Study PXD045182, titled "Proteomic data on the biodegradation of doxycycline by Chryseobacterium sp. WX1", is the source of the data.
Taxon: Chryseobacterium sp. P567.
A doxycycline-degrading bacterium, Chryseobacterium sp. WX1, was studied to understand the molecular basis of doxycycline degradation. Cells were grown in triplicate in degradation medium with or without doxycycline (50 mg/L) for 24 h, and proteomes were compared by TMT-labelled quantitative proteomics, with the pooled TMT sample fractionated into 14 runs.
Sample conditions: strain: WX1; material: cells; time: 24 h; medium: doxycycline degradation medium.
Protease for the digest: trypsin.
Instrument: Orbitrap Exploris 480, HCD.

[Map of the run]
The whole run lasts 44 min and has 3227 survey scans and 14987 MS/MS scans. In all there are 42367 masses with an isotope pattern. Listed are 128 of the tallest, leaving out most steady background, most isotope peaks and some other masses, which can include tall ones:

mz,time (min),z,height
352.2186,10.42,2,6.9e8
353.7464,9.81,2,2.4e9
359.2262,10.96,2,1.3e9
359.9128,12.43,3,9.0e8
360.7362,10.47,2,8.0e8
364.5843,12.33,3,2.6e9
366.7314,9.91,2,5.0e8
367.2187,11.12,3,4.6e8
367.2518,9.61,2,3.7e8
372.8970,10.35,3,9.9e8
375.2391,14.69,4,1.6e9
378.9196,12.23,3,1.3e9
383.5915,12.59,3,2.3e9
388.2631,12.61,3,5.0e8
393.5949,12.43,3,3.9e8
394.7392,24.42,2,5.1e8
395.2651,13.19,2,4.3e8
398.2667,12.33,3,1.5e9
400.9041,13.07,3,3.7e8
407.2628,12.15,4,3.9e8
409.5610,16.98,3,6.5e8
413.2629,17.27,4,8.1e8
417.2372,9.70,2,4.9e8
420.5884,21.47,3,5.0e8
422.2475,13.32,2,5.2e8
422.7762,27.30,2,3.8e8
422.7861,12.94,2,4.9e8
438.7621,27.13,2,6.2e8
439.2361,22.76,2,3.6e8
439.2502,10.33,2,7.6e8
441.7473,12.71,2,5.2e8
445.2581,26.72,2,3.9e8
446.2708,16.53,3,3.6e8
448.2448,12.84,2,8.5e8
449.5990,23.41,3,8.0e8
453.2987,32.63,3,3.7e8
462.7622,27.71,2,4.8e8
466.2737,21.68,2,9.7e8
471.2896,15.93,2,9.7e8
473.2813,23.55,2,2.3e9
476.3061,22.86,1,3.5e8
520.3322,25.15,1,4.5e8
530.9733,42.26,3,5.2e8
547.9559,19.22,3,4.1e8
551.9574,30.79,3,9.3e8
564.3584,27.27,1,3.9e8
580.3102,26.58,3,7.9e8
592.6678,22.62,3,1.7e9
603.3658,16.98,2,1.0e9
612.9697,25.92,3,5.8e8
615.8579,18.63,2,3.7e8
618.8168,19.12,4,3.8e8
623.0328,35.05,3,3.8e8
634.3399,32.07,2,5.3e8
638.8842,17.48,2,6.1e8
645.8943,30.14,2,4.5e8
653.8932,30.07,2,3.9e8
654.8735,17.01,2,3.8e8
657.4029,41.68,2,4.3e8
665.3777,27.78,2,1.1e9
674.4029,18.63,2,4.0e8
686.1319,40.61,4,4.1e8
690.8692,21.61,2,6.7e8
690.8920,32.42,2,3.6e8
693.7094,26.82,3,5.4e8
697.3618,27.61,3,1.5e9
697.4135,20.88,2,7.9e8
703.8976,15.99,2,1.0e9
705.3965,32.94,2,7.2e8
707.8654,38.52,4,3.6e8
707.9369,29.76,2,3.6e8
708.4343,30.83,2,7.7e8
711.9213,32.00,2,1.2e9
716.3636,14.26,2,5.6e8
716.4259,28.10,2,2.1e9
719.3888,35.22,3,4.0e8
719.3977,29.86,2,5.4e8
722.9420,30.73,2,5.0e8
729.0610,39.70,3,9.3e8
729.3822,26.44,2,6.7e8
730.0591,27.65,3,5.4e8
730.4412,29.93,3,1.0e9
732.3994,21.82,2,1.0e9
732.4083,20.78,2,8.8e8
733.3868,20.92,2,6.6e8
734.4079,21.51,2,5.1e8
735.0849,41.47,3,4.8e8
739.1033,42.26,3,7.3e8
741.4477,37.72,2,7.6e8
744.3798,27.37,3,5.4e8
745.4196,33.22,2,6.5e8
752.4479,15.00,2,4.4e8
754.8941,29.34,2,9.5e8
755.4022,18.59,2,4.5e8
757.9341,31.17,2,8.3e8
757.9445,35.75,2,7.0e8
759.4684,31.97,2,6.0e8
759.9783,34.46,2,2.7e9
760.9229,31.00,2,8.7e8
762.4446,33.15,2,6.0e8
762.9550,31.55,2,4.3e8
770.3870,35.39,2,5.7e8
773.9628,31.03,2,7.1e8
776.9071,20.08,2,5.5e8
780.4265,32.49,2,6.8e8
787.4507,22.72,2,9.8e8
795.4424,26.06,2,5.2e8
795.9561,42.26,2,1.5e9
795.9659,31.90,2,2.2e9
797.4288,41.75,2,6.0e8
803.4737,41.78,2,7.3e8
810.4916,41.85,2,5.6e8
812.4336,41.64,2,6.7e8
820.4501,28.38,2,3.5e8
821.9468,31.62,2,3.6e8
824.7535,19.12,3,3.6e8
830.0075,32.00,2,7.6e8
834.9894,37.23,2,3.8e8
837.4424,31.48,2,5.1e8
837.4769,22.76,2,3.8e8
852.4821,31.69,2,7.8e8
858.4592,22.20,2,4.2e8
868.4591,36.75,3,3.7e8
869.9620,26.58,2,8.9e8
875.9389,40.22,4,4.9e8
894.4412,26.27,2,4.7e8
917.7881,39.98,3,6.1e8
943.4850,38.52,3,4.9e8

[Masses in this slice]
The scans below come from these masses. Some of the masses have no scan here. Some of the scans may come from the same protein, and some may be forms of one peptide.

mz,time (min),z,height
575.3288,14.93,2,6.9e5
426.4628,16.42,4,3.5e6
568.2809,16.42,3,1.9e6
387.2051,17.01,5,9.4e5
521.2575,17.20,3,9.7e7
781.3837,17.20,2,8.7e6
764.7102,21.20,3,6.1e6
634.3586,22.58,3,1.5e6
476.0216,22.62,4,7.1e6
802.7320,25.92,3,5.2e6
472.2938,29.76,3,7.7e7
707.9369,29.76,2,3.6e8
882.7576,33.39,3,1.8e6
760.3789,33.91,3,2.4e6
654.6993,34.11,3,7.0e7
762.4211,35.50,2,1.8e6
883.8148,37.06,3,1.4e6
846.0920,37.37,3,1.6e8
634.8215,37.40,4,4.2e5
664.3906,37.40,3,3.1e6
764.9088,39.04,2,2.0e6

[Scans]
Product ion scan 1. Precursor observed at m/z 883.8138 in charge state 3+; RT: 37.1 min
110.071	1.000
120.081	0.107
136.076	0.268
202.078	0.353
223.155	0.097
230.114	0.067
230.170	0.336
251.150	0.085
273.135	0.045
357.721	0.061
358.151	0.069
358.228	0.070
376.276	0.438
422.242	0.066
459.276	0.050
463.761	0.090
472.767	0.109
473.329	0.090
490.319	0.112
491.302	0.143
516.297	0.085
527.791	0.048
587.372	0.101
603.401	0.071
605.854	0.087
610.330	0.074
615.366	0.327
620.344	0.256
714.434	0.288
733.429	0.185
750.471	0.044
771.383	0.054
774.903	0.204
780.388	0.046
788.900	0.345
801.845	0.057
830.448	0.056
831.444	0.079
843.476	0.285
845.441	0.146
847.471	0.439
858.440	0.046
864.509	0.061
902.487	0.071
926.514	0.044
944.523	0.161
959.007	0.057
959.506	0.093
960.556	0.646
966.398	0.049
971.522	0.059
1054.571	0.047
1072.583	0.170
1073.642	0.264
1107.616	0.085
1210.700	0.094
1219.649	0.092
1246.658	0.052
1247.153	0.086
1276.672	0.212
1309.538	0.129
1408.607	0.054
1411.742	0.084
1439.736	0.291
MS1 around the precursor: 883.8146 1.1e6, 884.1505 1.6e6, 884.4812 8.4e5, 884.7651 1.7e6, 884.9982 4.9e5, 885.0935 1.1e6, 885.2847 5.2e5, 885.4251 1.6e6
Interpreted peaks:
376.276  y1
491.302  y2
620.344  y3
733.429  y4
847.471  y5
960.556  y6
1073.642  y7
1210.700  y8
605.854  y8++
358.228  b2
459.276  b3
516.297  b4
615.366  b5
714.434  b6
843.476  b7
944.523  b8
1072.583  b9
1219.649  b10
1276.672  b11
1439.736  b12
788.900  b13++
845.441  b14++
959.007  b16++
830.448  y5-NH3
959.506  y14-H2O++
926.514  b8-H2O
1054.571  b9-H2O
780.388  b13-NH3++
587.372  a5
1411.742  a12
223.155  int HI-CO
230.114  int TQ
251.150  int HI
358.151  int GYH
110.071  imm H
120.081  imm F
136.076  imm Y
230.170  tag ion
ID: [TMT6plex]-GATGVVETQFGYHIINIEDK[TMT6plex] (confident)
Source protein: Periplasmic chaperone PpiD (EU348_13335, A0A411DP82, Chryseobacterium indologenes)
Further peaks fit a co-eluting peptide: [TMT6plex]-DDDGNGYIDDVHGWNFIGGK[TMT6plex] [z=3] - y3 490.319, y4 603.401, y5 750.471, y6 864.509, b7 966.398, y8 1107.616, b10 1309.538, b11 1408.607

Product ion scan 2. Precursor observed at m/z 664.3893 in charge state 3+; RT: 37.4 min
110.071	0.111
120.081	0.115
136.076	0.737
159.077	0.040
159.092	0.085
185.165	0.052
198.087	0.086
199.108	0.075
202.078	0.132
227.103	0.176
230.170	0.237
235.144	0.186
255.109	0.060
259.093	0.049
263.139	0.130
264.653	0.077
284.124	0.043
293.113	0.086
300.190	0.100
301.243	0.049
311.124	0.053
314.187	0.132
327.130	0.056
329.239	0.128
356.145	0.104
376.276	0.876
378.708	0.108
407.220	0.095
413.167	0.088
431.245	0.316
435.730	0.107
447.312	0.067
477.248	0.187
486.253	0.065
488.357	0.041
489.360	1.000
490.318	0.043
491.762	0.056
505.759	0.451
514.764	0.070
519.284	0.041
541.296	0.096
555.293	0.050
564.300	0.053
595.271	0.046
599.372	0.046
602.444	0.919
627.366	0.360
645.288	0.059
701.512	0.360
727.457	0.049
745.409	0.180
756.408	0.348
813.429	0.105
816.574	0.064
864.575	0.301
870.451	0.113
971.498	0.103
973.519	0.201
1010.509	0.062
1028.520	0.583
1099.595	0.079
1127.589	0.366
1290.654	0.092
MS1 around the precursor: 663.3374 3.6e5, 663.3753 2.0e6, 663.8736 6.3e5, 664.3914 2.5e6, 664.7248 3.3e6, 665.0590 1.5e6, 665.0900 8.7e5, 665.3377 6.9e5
Interpreted peaks:
376.276  y1
489.360  y2
602.444  y3
701.512  y4
864.575  y5
431.245  b2
627.366  b4
756.408  b5
813.429  b6
870.451  b7
971.498  b8
1028.520  b9
1127.589  b10
1290.654  b11
1010.509  b9-H2O
599.372  a4
1099.595  a10
159.077  int GT
235.144  int VY-CO
263.139  int VY
136.076  imm Y
230.170  tag ion
ID: [TMT6plex]-SNPVEGGTGVYVLIK[TMT6plex] (confident)
Source protein: Periplasmic chaperone PpiD (EU348_13335, A0A411DP82, Chryseobacterium indologenes)

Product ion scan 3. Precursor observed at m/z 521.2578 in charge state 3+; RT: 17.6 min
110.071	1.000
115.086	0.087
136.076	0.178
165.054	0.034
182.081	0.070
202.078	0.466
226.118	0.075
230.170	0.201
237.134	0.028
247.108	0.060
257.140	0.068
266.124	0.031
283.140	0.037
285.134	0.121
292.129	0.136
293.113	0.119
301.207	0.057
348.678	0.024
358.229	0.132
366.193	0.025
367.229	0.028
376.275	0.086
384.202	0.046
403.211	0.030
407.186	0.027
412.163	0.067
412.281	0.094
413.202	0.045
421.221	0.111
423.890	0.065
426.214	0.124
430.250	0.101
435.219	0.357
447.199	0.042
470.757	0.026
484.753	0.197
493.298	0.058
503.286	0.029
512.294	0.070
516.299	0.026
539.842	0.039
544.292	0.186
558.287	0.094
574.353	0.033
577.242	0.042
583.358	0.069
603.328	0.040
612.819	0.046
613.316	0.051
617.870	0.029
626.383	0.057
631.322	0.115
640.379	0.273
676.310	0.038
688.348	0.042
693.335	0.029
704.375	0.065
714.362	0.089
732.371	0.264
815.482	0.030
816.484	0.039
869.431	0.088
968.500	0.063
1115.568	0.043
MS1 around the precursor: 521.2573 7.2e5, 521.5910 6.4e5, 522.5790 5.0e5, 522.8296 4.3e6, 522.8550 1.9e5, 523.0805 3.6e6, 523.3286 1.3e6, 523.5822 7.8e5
Interpreted peaks:
182.081  y1
447.199  y3
693.335  y5
301.207  b1
430.250  b2
544.292  b3
631.322  b4
732.371  b5
869.431  b6
435.219  b6++
968.500  b7
484.753  b7++
1115.568  b8
558.287  b8++
292.129  y2-H2O
293.113  y2-NH3
577.242  y4-NH3
676.310  y5-NH3
407.186  y6-NH3++
613.316  b4-H2O
714.362  b5-H2O
426.214  b6-H2O++
516.299  a3
603.328  a4
704.375  a5
237.134  int HV
257.140  int FH-CO
266.124  int HQ
285.134  int FH
384.202  int HVF
110.071  imm H
136.076  imm Y
230.170  tag ion
ID: [TMT6plex]-AENSTHVFHQY (confident)
Source protein: DegT/DnrJ/EryC1/StrS family aminotransferase (EU348_09515, A0A411DM19, Chryseobacterium indologenes)

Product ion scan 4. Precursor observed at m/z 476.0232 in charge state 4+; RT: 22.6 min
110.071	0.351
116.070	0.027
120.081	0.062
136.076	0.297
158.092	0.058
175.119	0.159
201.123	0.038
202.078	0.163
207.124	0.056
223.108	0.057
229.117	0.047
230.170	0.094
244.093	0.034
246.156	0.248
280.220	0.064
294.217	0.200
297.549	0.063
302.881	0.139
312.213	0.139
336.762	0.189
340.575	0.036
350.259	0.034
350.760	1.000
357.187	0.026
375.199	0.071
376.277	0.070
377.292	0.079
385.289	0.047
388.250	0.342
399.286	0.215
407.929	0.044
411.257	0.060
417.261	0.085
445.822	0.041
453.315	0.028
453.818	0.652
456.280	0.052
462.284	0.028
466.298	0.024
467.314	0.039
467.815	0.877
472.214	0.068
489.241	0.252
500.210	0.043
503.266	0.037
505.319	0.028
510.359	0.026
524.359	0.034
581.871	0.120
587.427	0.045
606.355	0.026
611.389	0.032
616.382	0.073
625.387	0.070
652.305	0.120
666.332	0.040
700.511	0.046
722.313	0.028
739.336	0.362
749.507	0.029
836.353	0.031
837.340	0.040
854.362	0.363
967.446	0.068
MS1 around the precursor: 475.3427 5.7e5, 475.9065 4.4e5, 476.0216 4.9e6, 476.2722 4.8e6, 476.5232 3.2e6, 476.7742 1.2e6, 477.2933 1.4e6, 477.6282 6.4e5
Interpreted peaks:
175.119  y1
246.156  y2
375.199  y3
489.241  y4
652.305  y5
739.336  y6
854.362  y7
967.446  y8
587.427  b1
294.217  b1++
700.511  b2
350.760  b2++
399.286  b3++
467.815  b4++
312.213  b4+++
524.359  b5++
581.871  b6++
388.250  b6+++
625.387  b7++
417.261  b7+++
158.092  y1-NH3
357.187  y3-H2O
472.214  y4-NH3
722.313  y6-NH3
836.353  y7-H2O
837.340  y7-NH3
616.382  b7-H2O++
201.123  int LD-CO
229.117  int LD
244.093  int NE
110.071  imm H
136.076  imm Y
230.170  tag ion
ID: [TMT6plex]-K[TMT6plex]LPHLDSYNEAR (confident)
Source protein: DegT/DnrJ/EryC1/StrS family aminotransferase (EU348_09515, A0A411DM19, Chryseobacterium indologenes)

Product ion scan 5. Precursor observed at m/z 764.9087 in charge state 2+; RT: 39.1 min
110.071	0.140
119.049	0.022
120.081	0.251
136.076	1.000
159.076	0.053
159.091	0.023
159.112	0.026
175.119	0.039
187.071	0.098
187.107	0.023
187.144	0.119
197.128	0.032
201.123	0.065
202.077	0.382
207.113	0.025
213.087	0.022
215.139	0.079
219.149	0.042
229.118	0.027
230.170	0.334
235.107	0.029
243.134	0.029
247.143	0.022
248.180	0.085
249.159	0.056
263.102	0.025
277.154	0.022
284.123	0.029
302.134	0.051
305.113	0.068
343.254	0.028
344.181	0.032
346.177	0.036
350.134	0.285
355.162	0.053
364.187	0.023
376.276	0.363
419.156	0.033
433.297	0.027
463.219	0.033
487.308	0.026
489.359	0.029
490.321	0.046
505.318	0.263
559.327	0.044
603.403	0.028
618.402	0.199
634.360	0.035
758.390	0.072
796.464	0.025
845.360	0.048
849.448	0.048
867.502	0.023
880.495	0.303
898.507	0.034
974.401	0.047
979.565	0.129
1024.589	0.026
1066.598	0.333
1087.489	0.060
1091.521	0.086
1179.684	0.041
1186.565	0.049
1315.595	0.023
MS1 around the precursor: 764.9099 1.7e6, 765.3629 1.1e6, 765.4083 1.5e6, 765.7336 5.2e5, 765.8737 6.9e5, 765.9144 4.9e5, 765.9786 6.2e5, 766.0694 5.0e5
Interpreted peaks:
376.276  y1
505.318  y2
618.402  y3
880.495  y5
979.565  y6
1066.598  y7
1179.684  y8
187.071  b2
350.134  b3
463.219  b4
487.308  y2-H2O
159.076  a2
159.112  int SV-CO
187.107  int SV
201.123  int IS
207.113  int AY-CO
215.139  int LE-CO
235.107  int AY
243.134  int LE
249.159  int YI-CO
263.102  int DF
277.154  int YI
284.123  int SVD-H2O
302.134  int SVD
346.177  int YIS-H2O
364.187  int YIS
120.081  imm F
136.076  imm Y
230.170  tag ion
ID: DAYISVDFLEK[TMT6plex] (confident)
Source protein: Gfo/Idh/MocA family oxidoreductase (EU348_10305, A0A411DMG7, Chryseobacterium indologenes)

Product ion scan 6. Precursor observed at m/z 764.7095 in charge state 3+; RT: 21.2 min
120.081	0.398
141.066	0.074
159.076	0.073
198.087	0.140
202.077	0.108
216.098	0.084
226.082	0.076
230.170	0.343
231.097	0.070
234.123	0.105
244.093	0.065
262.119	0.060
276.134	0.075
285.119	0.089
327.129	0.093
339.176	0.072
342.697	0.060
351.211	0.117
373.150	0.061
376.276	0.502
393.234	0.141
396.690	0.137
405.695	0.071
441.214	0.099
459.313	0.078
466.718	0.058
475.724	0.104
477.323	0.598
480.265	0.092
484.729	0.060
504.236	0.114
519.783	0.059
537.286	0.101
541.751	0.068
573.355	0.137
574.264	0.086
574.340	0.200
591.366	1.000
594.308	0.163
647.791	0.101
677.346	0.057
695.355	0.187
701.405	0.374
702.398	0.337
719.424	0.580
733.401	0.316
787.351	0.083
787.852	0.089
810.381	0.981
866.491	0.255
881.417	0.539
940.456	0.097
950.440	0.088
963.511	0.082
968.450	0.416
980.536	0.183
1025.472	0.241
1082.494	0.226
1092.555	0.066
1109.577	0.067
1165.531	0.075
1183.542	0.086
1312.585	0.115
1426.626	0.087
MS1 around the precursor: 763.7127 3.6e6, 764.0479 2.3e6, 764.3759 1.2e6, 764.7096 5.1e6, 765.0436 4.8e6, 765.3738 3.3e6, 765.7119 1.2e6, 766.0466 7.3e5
Interpreted peaks:
376.276  y1
477.323  y2
591.366  y3
719.424  y4
866.491  y5
980.536  y6
1109.577  y7
950.440  y17++
393.234  b1
480.265  b2
537.286  b3
594.308  b4
695.355  b5
810.381  b6
881.417  b7
968.450  b8
1025.472  b9
1082.494  b10
1183.542  b11
1312.585  b12
1426.626  b13
459.313  y2-H2O
573.355  y3-H2O
574.340  y3-NH3
702.398  y4-NH3
351.211  y4-H2O++
963.511  y6-NH3
1092.555  y7-NH3
677.346  b5-H2O
1165.531  b11-H2O
940.456  a8
141.066  int GT-H2O
159.076  int GT
198.087  int NT-H2O
216.098  int NT
226.082  int EN-H2O
231.097  int TE
234.123  int NF-CO
244.093  int EN
262.119  int NF
276.134  int FQ
120.081  imm F
230.170  tag ion
ID: [TMT6plex]-YSGGTDASGGTENFQNTK[TMT6plex] (confident)
Source protein: Periplasmic chaperone PpiD (EU348_13335, A0A411DP82, Chryseobacterium indologenes)

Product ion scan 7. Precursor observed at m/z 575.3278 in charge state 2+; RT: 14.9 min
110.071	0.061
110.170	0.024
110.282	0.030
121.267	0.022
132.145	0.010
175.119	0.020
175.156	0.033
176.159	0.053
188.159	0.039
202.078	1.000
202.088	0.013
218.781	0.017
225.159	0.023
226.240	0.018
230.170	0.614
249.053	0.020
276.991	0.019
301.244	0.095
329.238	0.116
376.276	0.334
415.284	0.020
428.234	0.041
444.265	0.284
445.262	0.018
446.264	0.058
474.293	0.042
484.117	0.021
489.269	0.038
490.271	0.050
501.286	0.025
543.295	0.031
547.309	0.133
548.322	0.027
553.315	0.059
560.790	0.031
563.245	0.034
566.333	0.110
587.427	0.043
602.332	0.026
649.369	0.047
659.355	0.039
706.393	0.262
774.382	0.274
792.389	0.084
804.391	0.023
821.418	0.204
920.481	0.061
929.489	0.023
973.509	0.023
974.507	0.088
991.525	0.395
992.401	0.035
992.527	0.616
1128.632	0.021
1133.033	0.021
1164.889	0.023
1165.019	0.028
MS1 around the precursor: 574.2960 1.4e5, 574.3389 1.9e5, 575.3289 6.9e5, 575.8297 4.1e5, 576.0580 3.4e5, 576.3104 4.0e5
Interpreted peaks:
376.276  y1
548.322  y3
649.369  y4
706.393  y5
821.418  y6
329.238  b1
444.265  b2
501.286  b3
602.332  b4
659.355  b5
774.382  b6
804.391  y6-NH3
301.244  a1
230.170  tag ion
ID: [TMT6plex]-VDGTGDK[TMT6plex] (confident)
Source protein: Periplasmic chaperone PpiD (EU348_13335, A0A411DP82, Chryseobacterium indologenes)

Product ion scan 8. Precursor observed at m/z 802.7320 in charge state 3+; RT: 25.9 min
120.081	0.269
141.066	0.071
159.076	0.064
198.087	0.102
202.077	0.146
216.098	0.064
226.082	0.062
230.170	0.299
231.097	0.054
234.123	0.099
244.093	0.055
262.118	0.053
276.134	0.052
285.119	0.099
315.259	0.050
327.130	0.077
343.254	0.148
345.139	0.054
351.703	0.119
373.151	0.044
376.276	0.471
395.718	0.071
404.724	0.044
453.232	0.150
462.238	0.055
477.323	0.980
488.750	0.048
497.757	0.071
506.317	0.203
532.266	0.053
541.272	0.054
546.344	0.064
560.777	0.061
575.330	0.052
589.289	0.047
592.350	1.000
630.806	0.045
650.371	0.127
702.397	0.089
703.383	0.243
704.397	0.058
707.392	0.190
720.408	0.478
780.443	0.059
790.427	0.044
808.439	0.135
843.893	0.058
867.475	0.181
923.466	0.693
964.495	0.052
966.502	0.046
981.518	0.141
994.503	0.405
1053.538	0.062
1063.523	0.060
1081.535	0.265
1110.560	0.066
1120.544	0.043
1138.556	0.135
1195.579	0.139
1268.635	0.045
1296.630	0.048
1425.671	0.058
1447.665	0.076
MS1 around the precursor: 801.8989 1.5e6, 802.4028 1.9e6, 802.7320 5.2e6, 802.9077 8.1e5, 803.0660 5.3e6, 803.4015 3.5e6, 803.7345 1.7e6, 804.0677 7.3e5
Interpreted peaks:
376.276  y1
477.323  y2
592.350  y3
720.408  y4
867.475  y5
981.518  y6
1110.560  y7
1268.635  y9
343.254  b1
506.317  b2
650.371  b4
707.392  b5
808.439  b6
923.466  b7
994.503  b8
1081.535  b9
1138.556  b10
1195.579  b11
1296.630  b12
1425.671  b13
702.397  y4-H2O
703.383  y4-NH3
351.703  y4-H2O++
964.495  y6-NH3
790.427  b6-H2O
1063.523  b9-H2O
1120.544  b10-H2O
315.259  a1
780.443  a6
966.502  a8
1053.538  a9
141.066  int GT-H2O
159.076  int GT
198.087  int GGT-H2O
216.098  int GGT
226.082  int EN-H2O
231.097  int TE
234.123  int NF-CO
244.093  int EN
262.118  int NF
276.134  int FQ
327.130  int TEN-H2O
345.139  int TEN
120.081  imm F
230.170  tag ion
ID: [TMT6plex]-LYSGGTDASGGTENFQN[Deamidated]TK[TMT6plex] (confident)
Source protein: Periplasmic chaperone PpiD (EU348_13335, A0A411DP82, Chryseobacterium indologenes)

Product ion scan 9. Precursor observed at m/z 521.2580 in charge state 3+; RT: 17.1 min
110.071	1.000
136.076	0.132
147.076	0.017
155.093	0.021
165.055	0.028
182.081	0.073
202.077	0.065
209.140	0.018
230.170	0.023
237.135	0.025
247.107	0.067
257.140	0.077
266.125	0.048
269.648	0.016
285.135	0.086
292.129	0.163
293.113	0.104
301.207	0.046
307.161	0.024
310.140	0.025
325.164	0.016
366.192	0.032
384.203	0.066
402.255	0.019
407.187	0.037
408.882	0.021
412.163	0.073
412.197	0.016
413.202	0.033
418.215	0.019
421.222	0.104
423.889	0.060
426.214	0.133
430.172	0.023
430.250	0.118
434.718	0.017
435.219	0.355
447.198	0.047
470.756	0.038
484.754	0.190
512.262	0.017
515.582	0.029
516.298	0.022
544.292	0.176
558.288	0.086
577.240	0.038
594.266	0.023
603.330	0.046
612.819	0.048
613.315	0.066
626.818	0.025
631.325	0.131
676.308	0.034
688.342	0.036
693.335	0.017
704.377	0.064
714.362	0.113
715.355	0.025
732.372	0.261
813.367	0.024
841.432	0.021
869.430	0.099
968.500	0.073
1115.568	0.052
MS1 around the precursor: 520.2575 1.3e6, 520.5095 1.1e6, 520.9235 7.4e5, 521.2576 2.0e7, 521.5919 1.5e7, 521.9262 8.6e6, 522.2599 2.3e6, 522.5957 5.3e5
Same precursor as scan 3. The peaks in common include scan 3's b6++, b7, b7++, b8, b8++, y1, y3 and y5.
Interpreted peaks:
182.081  y1
310.140  y2
447.198  y3
594.266  y4
693.335  y5
301.207  b1
430.250  b2
544.292  b3
631.325  b4
732.372  b5
869.430  b6
435.219  b6++
968.500  b7
484.754  b7++
1115.568  b8
558.288  b8++
626.818  b9++
292.129  y2-H2O
293.113  y2-NH3
430.172  y3-NH3
577.240  y4-NH3
676.308  y5-NH3
813.367  y6-NH3
407.187  y6-NH3++
613.315  b4-H2O
714.362  b5-H2O
426.214  b6-H2O++
402.255  a2
516.298  a3
603.330  a4
704.377  a5
841.432  a6
515.582  prec-NH3+++
209.140  int HV-CO
237.135  int HV
257.140  int FH-CO
266.125  int HQ
285.135  int FH
384.203  int HVF
512.262  int VFHQ
110.071  imm H
136.076  imm Y
230.170  tag ion
ID: [TMT6plex]-AENSTHVFHQY (confident)
Source protein: DegT/DnrJ/EryC1/StrS family aminotransferase (EU348_09515, A0A411DM19, Chryseobacterium indologenes)

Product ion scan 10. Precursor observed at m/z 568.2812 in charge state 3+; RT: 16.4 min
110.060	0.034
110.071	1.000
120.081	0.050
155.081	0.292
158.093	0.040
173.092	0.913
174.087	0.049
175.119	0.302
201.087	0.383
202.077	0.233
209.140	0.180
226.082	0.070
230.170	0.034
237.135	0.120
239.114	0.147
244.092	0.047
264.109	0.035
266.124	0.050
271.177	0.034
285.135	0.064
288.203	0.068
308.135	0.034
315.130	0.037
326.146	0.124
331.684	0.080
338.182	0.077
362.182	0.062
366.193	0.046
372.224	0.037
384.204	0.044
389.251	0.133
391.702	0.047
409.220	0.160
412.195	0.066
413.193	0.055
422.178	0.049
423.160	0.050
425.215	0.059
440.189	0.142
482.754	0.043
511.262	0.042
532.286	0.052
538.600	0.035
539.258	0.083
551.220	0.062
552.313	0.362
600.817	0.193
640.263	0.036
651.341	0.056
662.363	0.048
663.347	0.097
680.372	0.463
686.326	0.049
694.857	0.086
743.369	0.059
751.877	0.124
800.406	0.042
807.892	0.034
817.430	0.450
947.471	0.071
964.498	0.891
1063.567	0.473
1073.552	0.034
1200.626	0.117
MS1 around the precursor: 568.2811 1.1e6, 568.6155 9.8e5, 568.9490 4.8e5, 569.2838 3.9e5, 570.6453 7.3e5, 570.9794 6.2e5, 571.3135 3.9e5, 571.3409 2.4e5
Interpreted peaks:
175.119  y1
288.203  y2
389.251  y3
552.313  y4
680.372  y5
817.430  y6
409.220  y6++
964.498  y7
482.754  y7++
1063.567  y8
532.286  y8++
1200.626  y9
600.817  y9++
651.341  y10++
694.857  y11++
751.877  y12++
201.087  b2
315.130  b3
640.263  b6
158.093  y1-NH3
271.177  y2-NH3
372.224  y3-NH3
662.363  y5-H2O
663.347  y5-NH3
331.684  y5-H2O++
800.406  y6-NH3
947.471  y7-NH3
743.369  y12-NH3++
807.892  y13-NH3++
173.092  a2
209.140  int HV-CO
226.082  int EN-H2O
237.135  int HV
239.114  int TH
244.092  int EN
266.124  int HQ
285.135  int FH
308.135  int STH-H2O
326.146  int STH
338.182  int THV
384.204  int HVF
413.193  int FHQ
425.215  int STHV
440.189  int NSTH
110.071  imm H
120.081  imm F
ID: AENSTHVFHQYTLR (confident)
Source protein: DegT/DnrJ/EryC1/StrS family aminotransferase (EU348_09515, A0A411DM19, Chryseobacterium indologenes)

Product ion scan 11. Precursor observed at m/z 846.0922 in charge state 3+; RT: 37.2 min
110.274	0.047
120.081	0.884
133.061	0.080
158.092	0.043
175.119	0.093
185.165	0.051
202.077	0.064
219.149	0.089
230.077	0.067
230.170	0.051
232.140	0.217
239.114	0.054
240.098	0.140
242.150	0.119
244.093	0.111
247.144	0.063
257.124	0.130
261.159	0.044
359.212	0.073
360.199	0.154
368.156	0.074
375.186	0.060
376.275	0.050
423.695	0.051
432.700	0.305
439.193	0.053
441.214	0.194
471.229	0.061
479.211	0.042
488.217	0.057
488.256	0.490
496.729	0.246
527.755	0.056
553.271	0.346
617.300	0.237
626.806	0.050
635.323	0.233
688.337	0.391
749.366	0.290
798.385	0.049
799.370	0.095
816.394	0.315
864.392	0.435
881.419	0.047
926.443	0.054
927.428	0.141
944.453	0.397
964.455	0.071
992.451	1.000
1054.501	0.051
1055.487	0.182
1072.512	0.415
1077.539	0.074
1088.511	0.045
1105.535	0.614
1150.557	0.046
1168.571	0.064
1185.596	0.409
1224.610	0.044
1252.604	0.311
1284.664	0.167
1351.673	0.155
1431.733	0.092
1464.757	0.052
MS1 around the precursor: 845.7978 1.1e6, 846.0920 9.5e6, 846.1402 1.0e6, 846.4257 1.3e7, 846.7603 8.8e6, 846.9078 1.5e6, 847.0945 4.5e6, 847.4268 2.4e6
Interpreted peaks:
175.119  y1
232.140  y2
360.199  y3
617.300  y5
688.337  y6
816.394  y7
944.453  y8
1072.512  y9
1185.596  y10
1284.664  y11
1431.733  y12
359.212  b1
488.256  b2
635.323  b3
749.366  b4
864.392  b5
992.451  b6
1105.535  b7
1252.604  b8
1351.673  b9
1464.757  b10
158.092  y1-NH3
471.229  y4-NH3
798.385  y7-H2O
799.370  y7-NH3
926.443  y8-H2O
927.428  y8-NH3
1054.501  y9-H2O
1055.487  y9-NH3
527.755  y9-H2O++
1168.571  y10-NH3
1088.511  b7-NH3
964.455  a6
1077.539  a7
1224.610  a8
219.149  int FV-CO
230.077  int ND
242.150  int QL
244.093  int DQ
247.144  int FV
257.124  int QQ
261.159  int LF
120.081  imm F
230.170  tag ion
ID: [TMT6plex]-EEFNDQLFVLQQQAEQQGR (confident)
Source protein: Periplasmic chaperone PpiD (EU348_13335, A0A411DP82, Chryseobacterium indologenes)

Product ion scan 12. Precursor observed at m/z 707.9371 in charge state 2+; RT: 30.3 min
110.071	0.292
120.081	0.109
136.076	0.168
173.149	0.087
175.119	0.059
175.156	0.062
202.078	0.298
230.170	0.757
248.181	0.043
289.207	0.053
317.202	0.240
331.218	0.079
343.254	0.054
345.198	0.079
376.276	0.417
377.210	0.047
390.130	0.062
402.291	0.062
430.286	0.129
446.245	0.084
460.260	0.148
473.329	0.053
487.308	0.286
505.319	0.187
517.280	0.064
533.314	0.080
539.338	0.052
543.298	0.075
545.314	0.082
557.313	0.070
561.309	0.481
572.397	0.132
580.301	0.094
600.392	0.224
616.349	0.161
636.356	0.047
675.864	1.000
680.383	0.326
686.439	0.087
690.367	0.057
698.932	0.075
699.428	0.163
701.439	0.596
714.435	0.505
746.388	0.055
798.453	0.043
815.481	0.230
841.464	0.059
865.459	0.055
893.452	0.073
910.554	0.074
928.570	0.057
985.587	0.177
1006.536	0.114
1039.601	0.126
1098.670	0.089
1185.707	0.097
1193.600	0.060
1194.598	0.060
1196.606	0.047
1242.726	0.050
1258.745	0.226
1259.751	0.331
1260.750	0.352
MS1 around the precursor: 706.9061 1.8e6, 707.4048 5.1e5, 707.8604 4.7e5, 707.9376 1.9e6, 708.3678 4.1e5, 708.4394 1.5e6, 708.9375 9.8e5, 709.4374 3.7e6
Interpreted peaks:
376.276  y1
505.319  y2
701.439  y4
815.481  y5
928.570  y6
985.587  y7
1098.670  y8
317.202  b1
430.286  b2
487.308  b3
600.392  b4
714.435  b5
910.554  b7
1039.601  b8
798.453  y5-NH3
289.207  a1
402.291  a2
572.397  a4
686.439  a5
698.932  prec-H2O++
699.428  prec-NH3++
230.170  tag ion
ID: [TMT6plex]-SLGLNPVEK[TMT6plex] (confident)
Source protein: Long-chain fatty acid--CoA ligase (EU348_10520, A0A411DMK1, Chryseobacterium indologenes)

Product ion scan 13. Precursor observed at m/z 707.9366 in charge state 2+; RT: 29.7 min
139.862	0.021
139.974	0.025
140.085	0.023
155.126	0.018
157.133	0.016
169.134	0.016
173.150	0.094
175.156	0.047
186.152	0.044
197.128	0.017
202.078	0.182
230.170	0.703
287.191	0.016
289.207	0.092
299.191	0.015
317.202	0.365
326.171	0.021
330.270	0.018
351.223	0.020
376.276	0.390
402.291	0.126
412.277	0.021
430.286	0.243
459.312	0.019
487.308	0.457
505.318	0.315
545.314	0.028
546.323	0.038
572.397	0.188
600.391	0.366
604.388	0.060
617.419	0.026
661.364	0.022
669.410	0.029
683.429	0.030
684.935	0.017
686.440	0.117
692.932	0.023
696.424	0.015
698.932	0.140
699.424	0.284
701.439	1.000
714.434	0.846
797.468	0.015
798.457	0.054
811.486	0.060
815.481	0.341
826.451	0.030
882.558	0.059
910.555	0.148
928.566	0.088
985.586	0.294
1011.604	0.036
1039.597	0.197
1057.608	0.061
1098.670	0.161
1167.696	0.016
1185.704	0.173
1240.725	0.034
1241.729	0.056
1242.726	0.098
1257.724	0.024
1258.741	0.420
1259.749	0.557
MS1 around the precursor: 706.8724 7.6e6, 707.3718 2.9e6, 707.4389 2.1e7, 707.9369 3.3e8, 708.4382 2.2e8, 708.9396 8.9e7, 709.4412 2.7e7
The same precursor as scan 12. The peaks in common include that scan's b8, y1, y2, y4, y5, y6, y7 and y8.
Interpreted peaks:
376.276  y1
505.318  y2
604.388  y3
701.439  y4
351.223  y4++
815.481  y5
928.566  y6
985.586  y7
1098.670  y8
317.202  b1
430.286  b2
487.308  b3
600.391  b4
714.434  b5
811.486  b6
910.555  b7
1039.597  b8
683.429  y4-H2O
797.468  y5-H2O
798.457  y5-NH3
412.277  b2-H2O
696.424  b5-H2O
289.207  a1
402.291  a2
459.312  a3
572.397  a4
686.440  a5
882.558  a7
1011.604  a8
698.932  prec-H2O++
699.424  prec-NH3++
169.134  int PV-CO
197.128  int PV
326.171  int PVE
230.170  tag ion
ID: [TMT6plex]-SLGLNPVEK[TMT6plex] (confident)
Source protein: Long-chain fatty acid--CoA ligase (EU348_10520, A0A411DMK1, Chryseobacterium indologenes)

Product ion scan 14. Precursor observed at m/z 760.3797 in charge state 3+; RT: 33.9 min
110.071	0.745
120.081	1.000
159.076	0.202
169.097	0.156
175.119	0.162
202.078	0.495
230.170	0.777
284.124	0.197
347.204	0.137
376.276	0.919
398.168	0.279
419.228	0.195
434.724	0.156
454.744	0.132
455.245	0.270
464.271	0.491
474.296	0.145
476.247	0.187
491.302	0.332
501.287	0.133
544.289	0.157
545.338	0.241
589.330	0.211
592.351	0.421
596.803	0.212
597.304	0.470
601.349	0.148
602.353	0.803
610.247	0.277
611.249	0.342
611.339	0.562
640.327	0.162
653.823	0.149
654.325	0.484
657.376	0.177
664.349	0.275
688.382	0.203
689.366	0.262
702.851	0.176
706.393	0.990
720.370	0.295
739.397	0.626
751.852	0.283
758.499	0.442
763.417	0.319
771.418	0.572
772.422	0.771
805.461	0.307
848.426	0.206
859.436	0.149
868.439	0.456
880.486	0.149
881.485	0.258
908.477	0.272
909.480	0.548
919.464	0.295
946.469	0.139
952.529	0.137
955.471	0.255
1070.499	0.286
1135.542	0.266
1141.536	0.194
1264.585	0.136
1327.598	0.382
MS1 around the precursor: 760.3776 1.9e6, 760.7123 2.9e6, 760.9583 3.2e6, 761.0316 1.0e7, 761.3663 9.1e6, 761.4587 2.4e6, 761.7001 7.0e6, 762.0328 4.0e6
Interpreted peaks:
376.276  y1
491.302  y2
592.351  y3
706.393  y4
805.461  y5
952.529  y6
464.271  b2
611.339  b3
739.397  b4
868.439  b5
955.471  b6
1070.499  b7
1141.536  b8
1327.598  b10
688.382  y4-H2O
689.366  y4-NH3
596.803  y9-NH3++
653.823  y10-H2O++
654.325  y10-NH3++
120.081  imm F
230.170  tag ion
ID: [TMT6plex]-AYFQESN[Deamidated]AADFVNTDK[TMT6plex] (confident)
Source protein: DegT/DnrJ/EryC1/StrS family aminotransferase (EU348_09515, A0A411DM19, Chryseobacterium indologenes)

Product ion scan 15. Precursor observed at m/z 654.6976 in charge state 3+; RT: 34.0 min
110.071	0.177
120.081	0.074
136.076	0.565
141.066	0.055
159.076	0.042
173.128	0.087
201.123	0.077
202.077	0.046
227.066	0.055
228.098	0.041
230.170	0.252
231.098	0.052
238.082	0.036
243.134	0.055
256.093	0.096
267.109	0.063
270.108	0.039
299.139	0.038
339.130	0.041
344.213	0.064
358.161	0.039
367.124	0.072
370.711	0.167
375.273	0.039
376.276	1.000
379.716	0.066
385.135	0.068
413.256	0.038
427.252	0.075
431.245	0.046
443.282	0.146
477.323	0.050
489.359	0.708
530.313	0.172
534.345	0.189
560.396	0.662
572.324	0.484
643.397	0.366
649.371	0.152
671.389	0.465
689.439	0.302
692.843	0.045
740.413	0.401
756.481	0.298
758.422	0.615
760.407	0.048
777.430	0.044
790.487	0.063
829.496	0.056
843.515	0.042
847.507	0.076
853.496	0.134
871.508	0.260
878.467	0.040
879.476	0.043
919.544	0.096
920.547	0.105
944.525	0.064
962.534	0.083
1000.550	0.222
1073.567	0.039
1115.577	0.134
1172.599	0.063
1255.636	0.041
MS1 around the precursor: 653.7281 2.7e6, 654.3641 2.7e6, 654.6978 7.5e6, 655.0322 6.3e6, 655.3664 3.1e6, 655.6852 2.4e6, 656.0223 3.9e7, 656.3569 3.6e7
Interpreted peaks:
376.276  y1
489.359  y2
560.396  y3
689.439  y4
790.487  y5
847.507  y6
962.534  y7
760.407  y12++
344.213  b1
443.282  b2
572.324  b3
671.389  b4
758.422  b5
871.508  b6
1000.550  b7
1115.577  b8
1172.599  b9
829.496  y6-H2O
944.525  y7-H2O
1073.567  y8-H2O
740.413  b5-H2O
853.496  b6-H2O
1255.636  b10-H2O
843.515  a6
141.066  int GT-H2O
159.076  int GT
173.128  int SL-CO
201.123  int SL
231.098  int TE
243.134  int LE
358.161  int LED
230.170  tag ion
ID: [TMT6plex]-NVEVSLEDGTEALK[TMT6plex] (tentative); alternatively [TMT6plex]-NVEVSIEDGTEALK[TMT6plex] (tentative)
Source protein: Gfo/Idh/MocA family oxidoreductase (EU348_10305, A0A411DMG7, Chryseobacterium indologenes)
Further peaks fit a co-eluting peptide: [TMT6plex]-SNVLIYYTQDGTK[TMT6plex] [z=3] - b2 431.245, y2 477.323, b3 530.313, y3 534.345, b4 643.397, y4 649.371, b5 756.481, y5 777.430, b6 919.544

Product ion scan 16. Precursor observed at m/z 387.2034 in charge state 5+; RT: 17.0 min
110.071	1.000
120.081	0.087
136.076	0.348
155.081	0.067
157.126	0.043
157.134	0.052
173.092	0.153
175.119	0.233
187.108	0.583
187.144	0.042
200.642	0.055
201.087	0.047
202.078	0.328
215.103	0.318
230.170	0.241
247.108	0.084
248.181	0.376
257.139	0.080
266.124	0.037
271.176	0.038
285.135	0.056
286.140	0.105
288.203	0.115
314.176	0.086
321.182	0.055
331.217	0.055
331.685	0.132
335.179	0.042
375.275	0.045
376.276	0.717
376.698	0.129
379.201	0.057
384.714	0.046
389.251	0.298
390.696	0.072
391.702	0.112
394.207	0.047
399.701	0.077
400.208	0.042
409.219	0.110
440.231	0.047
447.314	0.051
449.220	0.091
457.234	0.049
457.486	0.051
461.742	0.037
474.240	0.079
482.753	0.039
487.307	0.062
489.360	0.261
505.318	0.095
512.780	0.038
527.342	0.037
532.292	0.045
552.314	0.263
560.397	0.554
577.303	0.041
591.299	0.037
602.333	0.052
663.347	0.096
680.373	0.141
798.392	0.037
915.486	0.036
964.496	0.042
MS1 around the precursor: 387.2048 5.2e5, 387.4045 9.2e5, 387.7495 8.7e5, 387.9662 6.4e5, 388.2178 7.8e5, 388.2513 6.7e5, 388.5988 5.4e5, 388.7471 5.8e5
Against scan 10, this peptide measures about 229.16 Da heavier. Shared peaks include scan 10's y2, y3, y4, y5, y6++, y7, y7++ and y8++.
Interpreted peaks:
175.119  y1
288.203  y2
389.251  y3
552.314  y4
680.373  y5
409.219  y6++
964.496  y7
482.753  y7++
532.292  y8++
271.176  y2-NH3
663.347  y5-NH3
331.685  y5-H2O++
474.240  y7-NH3++
110.071  imm H
120.081  imm F
136.076  imm Y
230.170  tag ion
ID: [TMT6plex]-AENSTHVFHQYTLR (confident)
Source protein: DegT/DnrJ/EryC1/StrS family aminotransferase (EU348_09515, A0A411DM19, Chryseobacterium indologenes)

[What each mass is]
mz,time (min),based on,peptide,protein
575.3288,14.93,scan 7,[TMT6plex]-VDGTGDK[TMT6plex],Periplasmic chaperone PpiD (A0A411DP82)
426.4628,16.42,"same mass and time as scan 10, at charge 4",AENSTHVFHQYTLR,DegT/DnrJ/EryC1/StrS family aminotransferase (A0A411DM19)
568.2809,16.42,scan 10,AENSTHVFHQYTLR,DegT/DnrJ/EryC1/StrS family aminotransferase (A0A411DM19)
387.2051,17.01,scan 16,[TMT6plex]-AENSTHVFHQYTLR,DegT/DnrJ/EryC1/StrS family aminotransferase (A0A411DM19)
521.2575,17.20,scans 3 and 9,[TMT6plex]-AENSTHVFHQY,DegT/DnrJ/EryC1/StrS family aminotransferase (A0A411DM19)
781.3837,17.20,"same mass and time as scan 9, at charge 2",[TMT6plex]-AENSTHVFHQY,DegT/DnrJ/EryC1/StrS family aminotransferase (A0A411DM19)
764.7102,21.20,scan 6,[TMT6plex]-YSGGTDASGGTENFQNTK[TMT6plex],Periplasmic chaperone PpiD (A0A411DP82)
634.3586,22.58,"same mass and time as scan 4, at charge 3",[TMT6plex]-K[TMT6plex]LPHLDSYNEAR,DegT/DnrJ/EryC1/StrS family aminotransferase (A0A411DM19)
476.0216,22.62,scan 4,[TMT6plex]-K[TMT6plex]LPHLDSYNEAR,DegT/DnrJ/EryC1/StrS family aminotransferase (A0A411DM19)
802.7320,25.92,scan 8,[TMT6plex]-LYSGGTDASGGTENFQN[Deamidated]TK[TMT6plex],Periplasmic chaperone PpiD (A0A411DP82)
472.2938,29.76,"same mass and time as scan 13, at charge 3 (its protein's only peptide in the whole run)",[TMT6plex]-SLGLNPVEK[TMT6plex],Long-chain fatty acid--CoA ligase (A0A411DMK1) (rests on one peptide)
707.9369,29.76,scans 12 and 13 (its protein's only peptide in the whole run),[TMT6plex]-SLGLNPVEK[TMT6plex],Long-chain fatty acid--CoA ligase (A0A411DMK1) (rests on one peptide)
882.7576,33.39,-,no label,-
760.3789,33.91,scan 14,[TMT6plex]-AYFQESN[Deamidated]AADFVNTDK[TMT6plex],DegT/DnrJ/EryC1/StrS family aminotransferase (A0A411DM19)
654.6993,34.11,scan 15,[TMT6plex]-NVEVSLEDGTEALK[TMT6plex] (I or L uncertain),Gfo/Idh/MocA family oxidoreductase (A0A411DMG7)
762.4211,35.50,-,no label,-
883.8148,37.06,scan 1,[TMT6plex]-GATGVVETQFGYHIINIEDK[TMT6plex],Periplasmic chaperone PpiD (A0A411DP82)
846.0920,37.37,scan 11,[TMT6plex]-EEFNDQLFVLQQQAEQQGR,Periplasmic chaperone PpiD (A0A411DP82)
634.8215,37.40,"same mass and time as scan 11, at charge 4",[TMT6plex]-EEFNDQLFVLQQQAEQQGR,Periplasmic chaperone PpiD (A0A411DP82)
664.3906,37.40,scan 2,[TMT6plex]-SNPVEGGTGVYVLIK[TMT6plex],Periplasmic chaperone PpiD (A0A411DP82)
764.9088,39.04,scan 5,DAYISVDFLEK[TMT6plex],Gfo/Idh/MocA family oxidoreductase (A0A411DMG7)

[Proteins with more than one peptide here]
- Scans 1, 2, 6, 7, 8 and 11: 6 peptides of Periplasmic chaperone PpiD (EU348_13335, A0A411DP82, Chryseobacterium indologenes). These scans cover residues 54-72, 263-281, 430-449, 548-554 and 646-660 of its 717 residues.
- Scans 3, 4, 9, 10, 14 and 16: 4 peptides of DegT/DnrJ/EryC1/StrS family aminotransferase (EU348_09515, A0A411DM19, Chryseobacterium indologenes). These scans cover residues 248-259, 282-295 and 328-343 of its 374 residues.
- Scans 5 and 15: 2 peptides of Gfo/Idh/MocA family oxidoreductase (EU348_10305, A0A411DMG7, Chryseobacterium indologenes). These scans cover residues 227-237 and 297-310 of its 320 residues.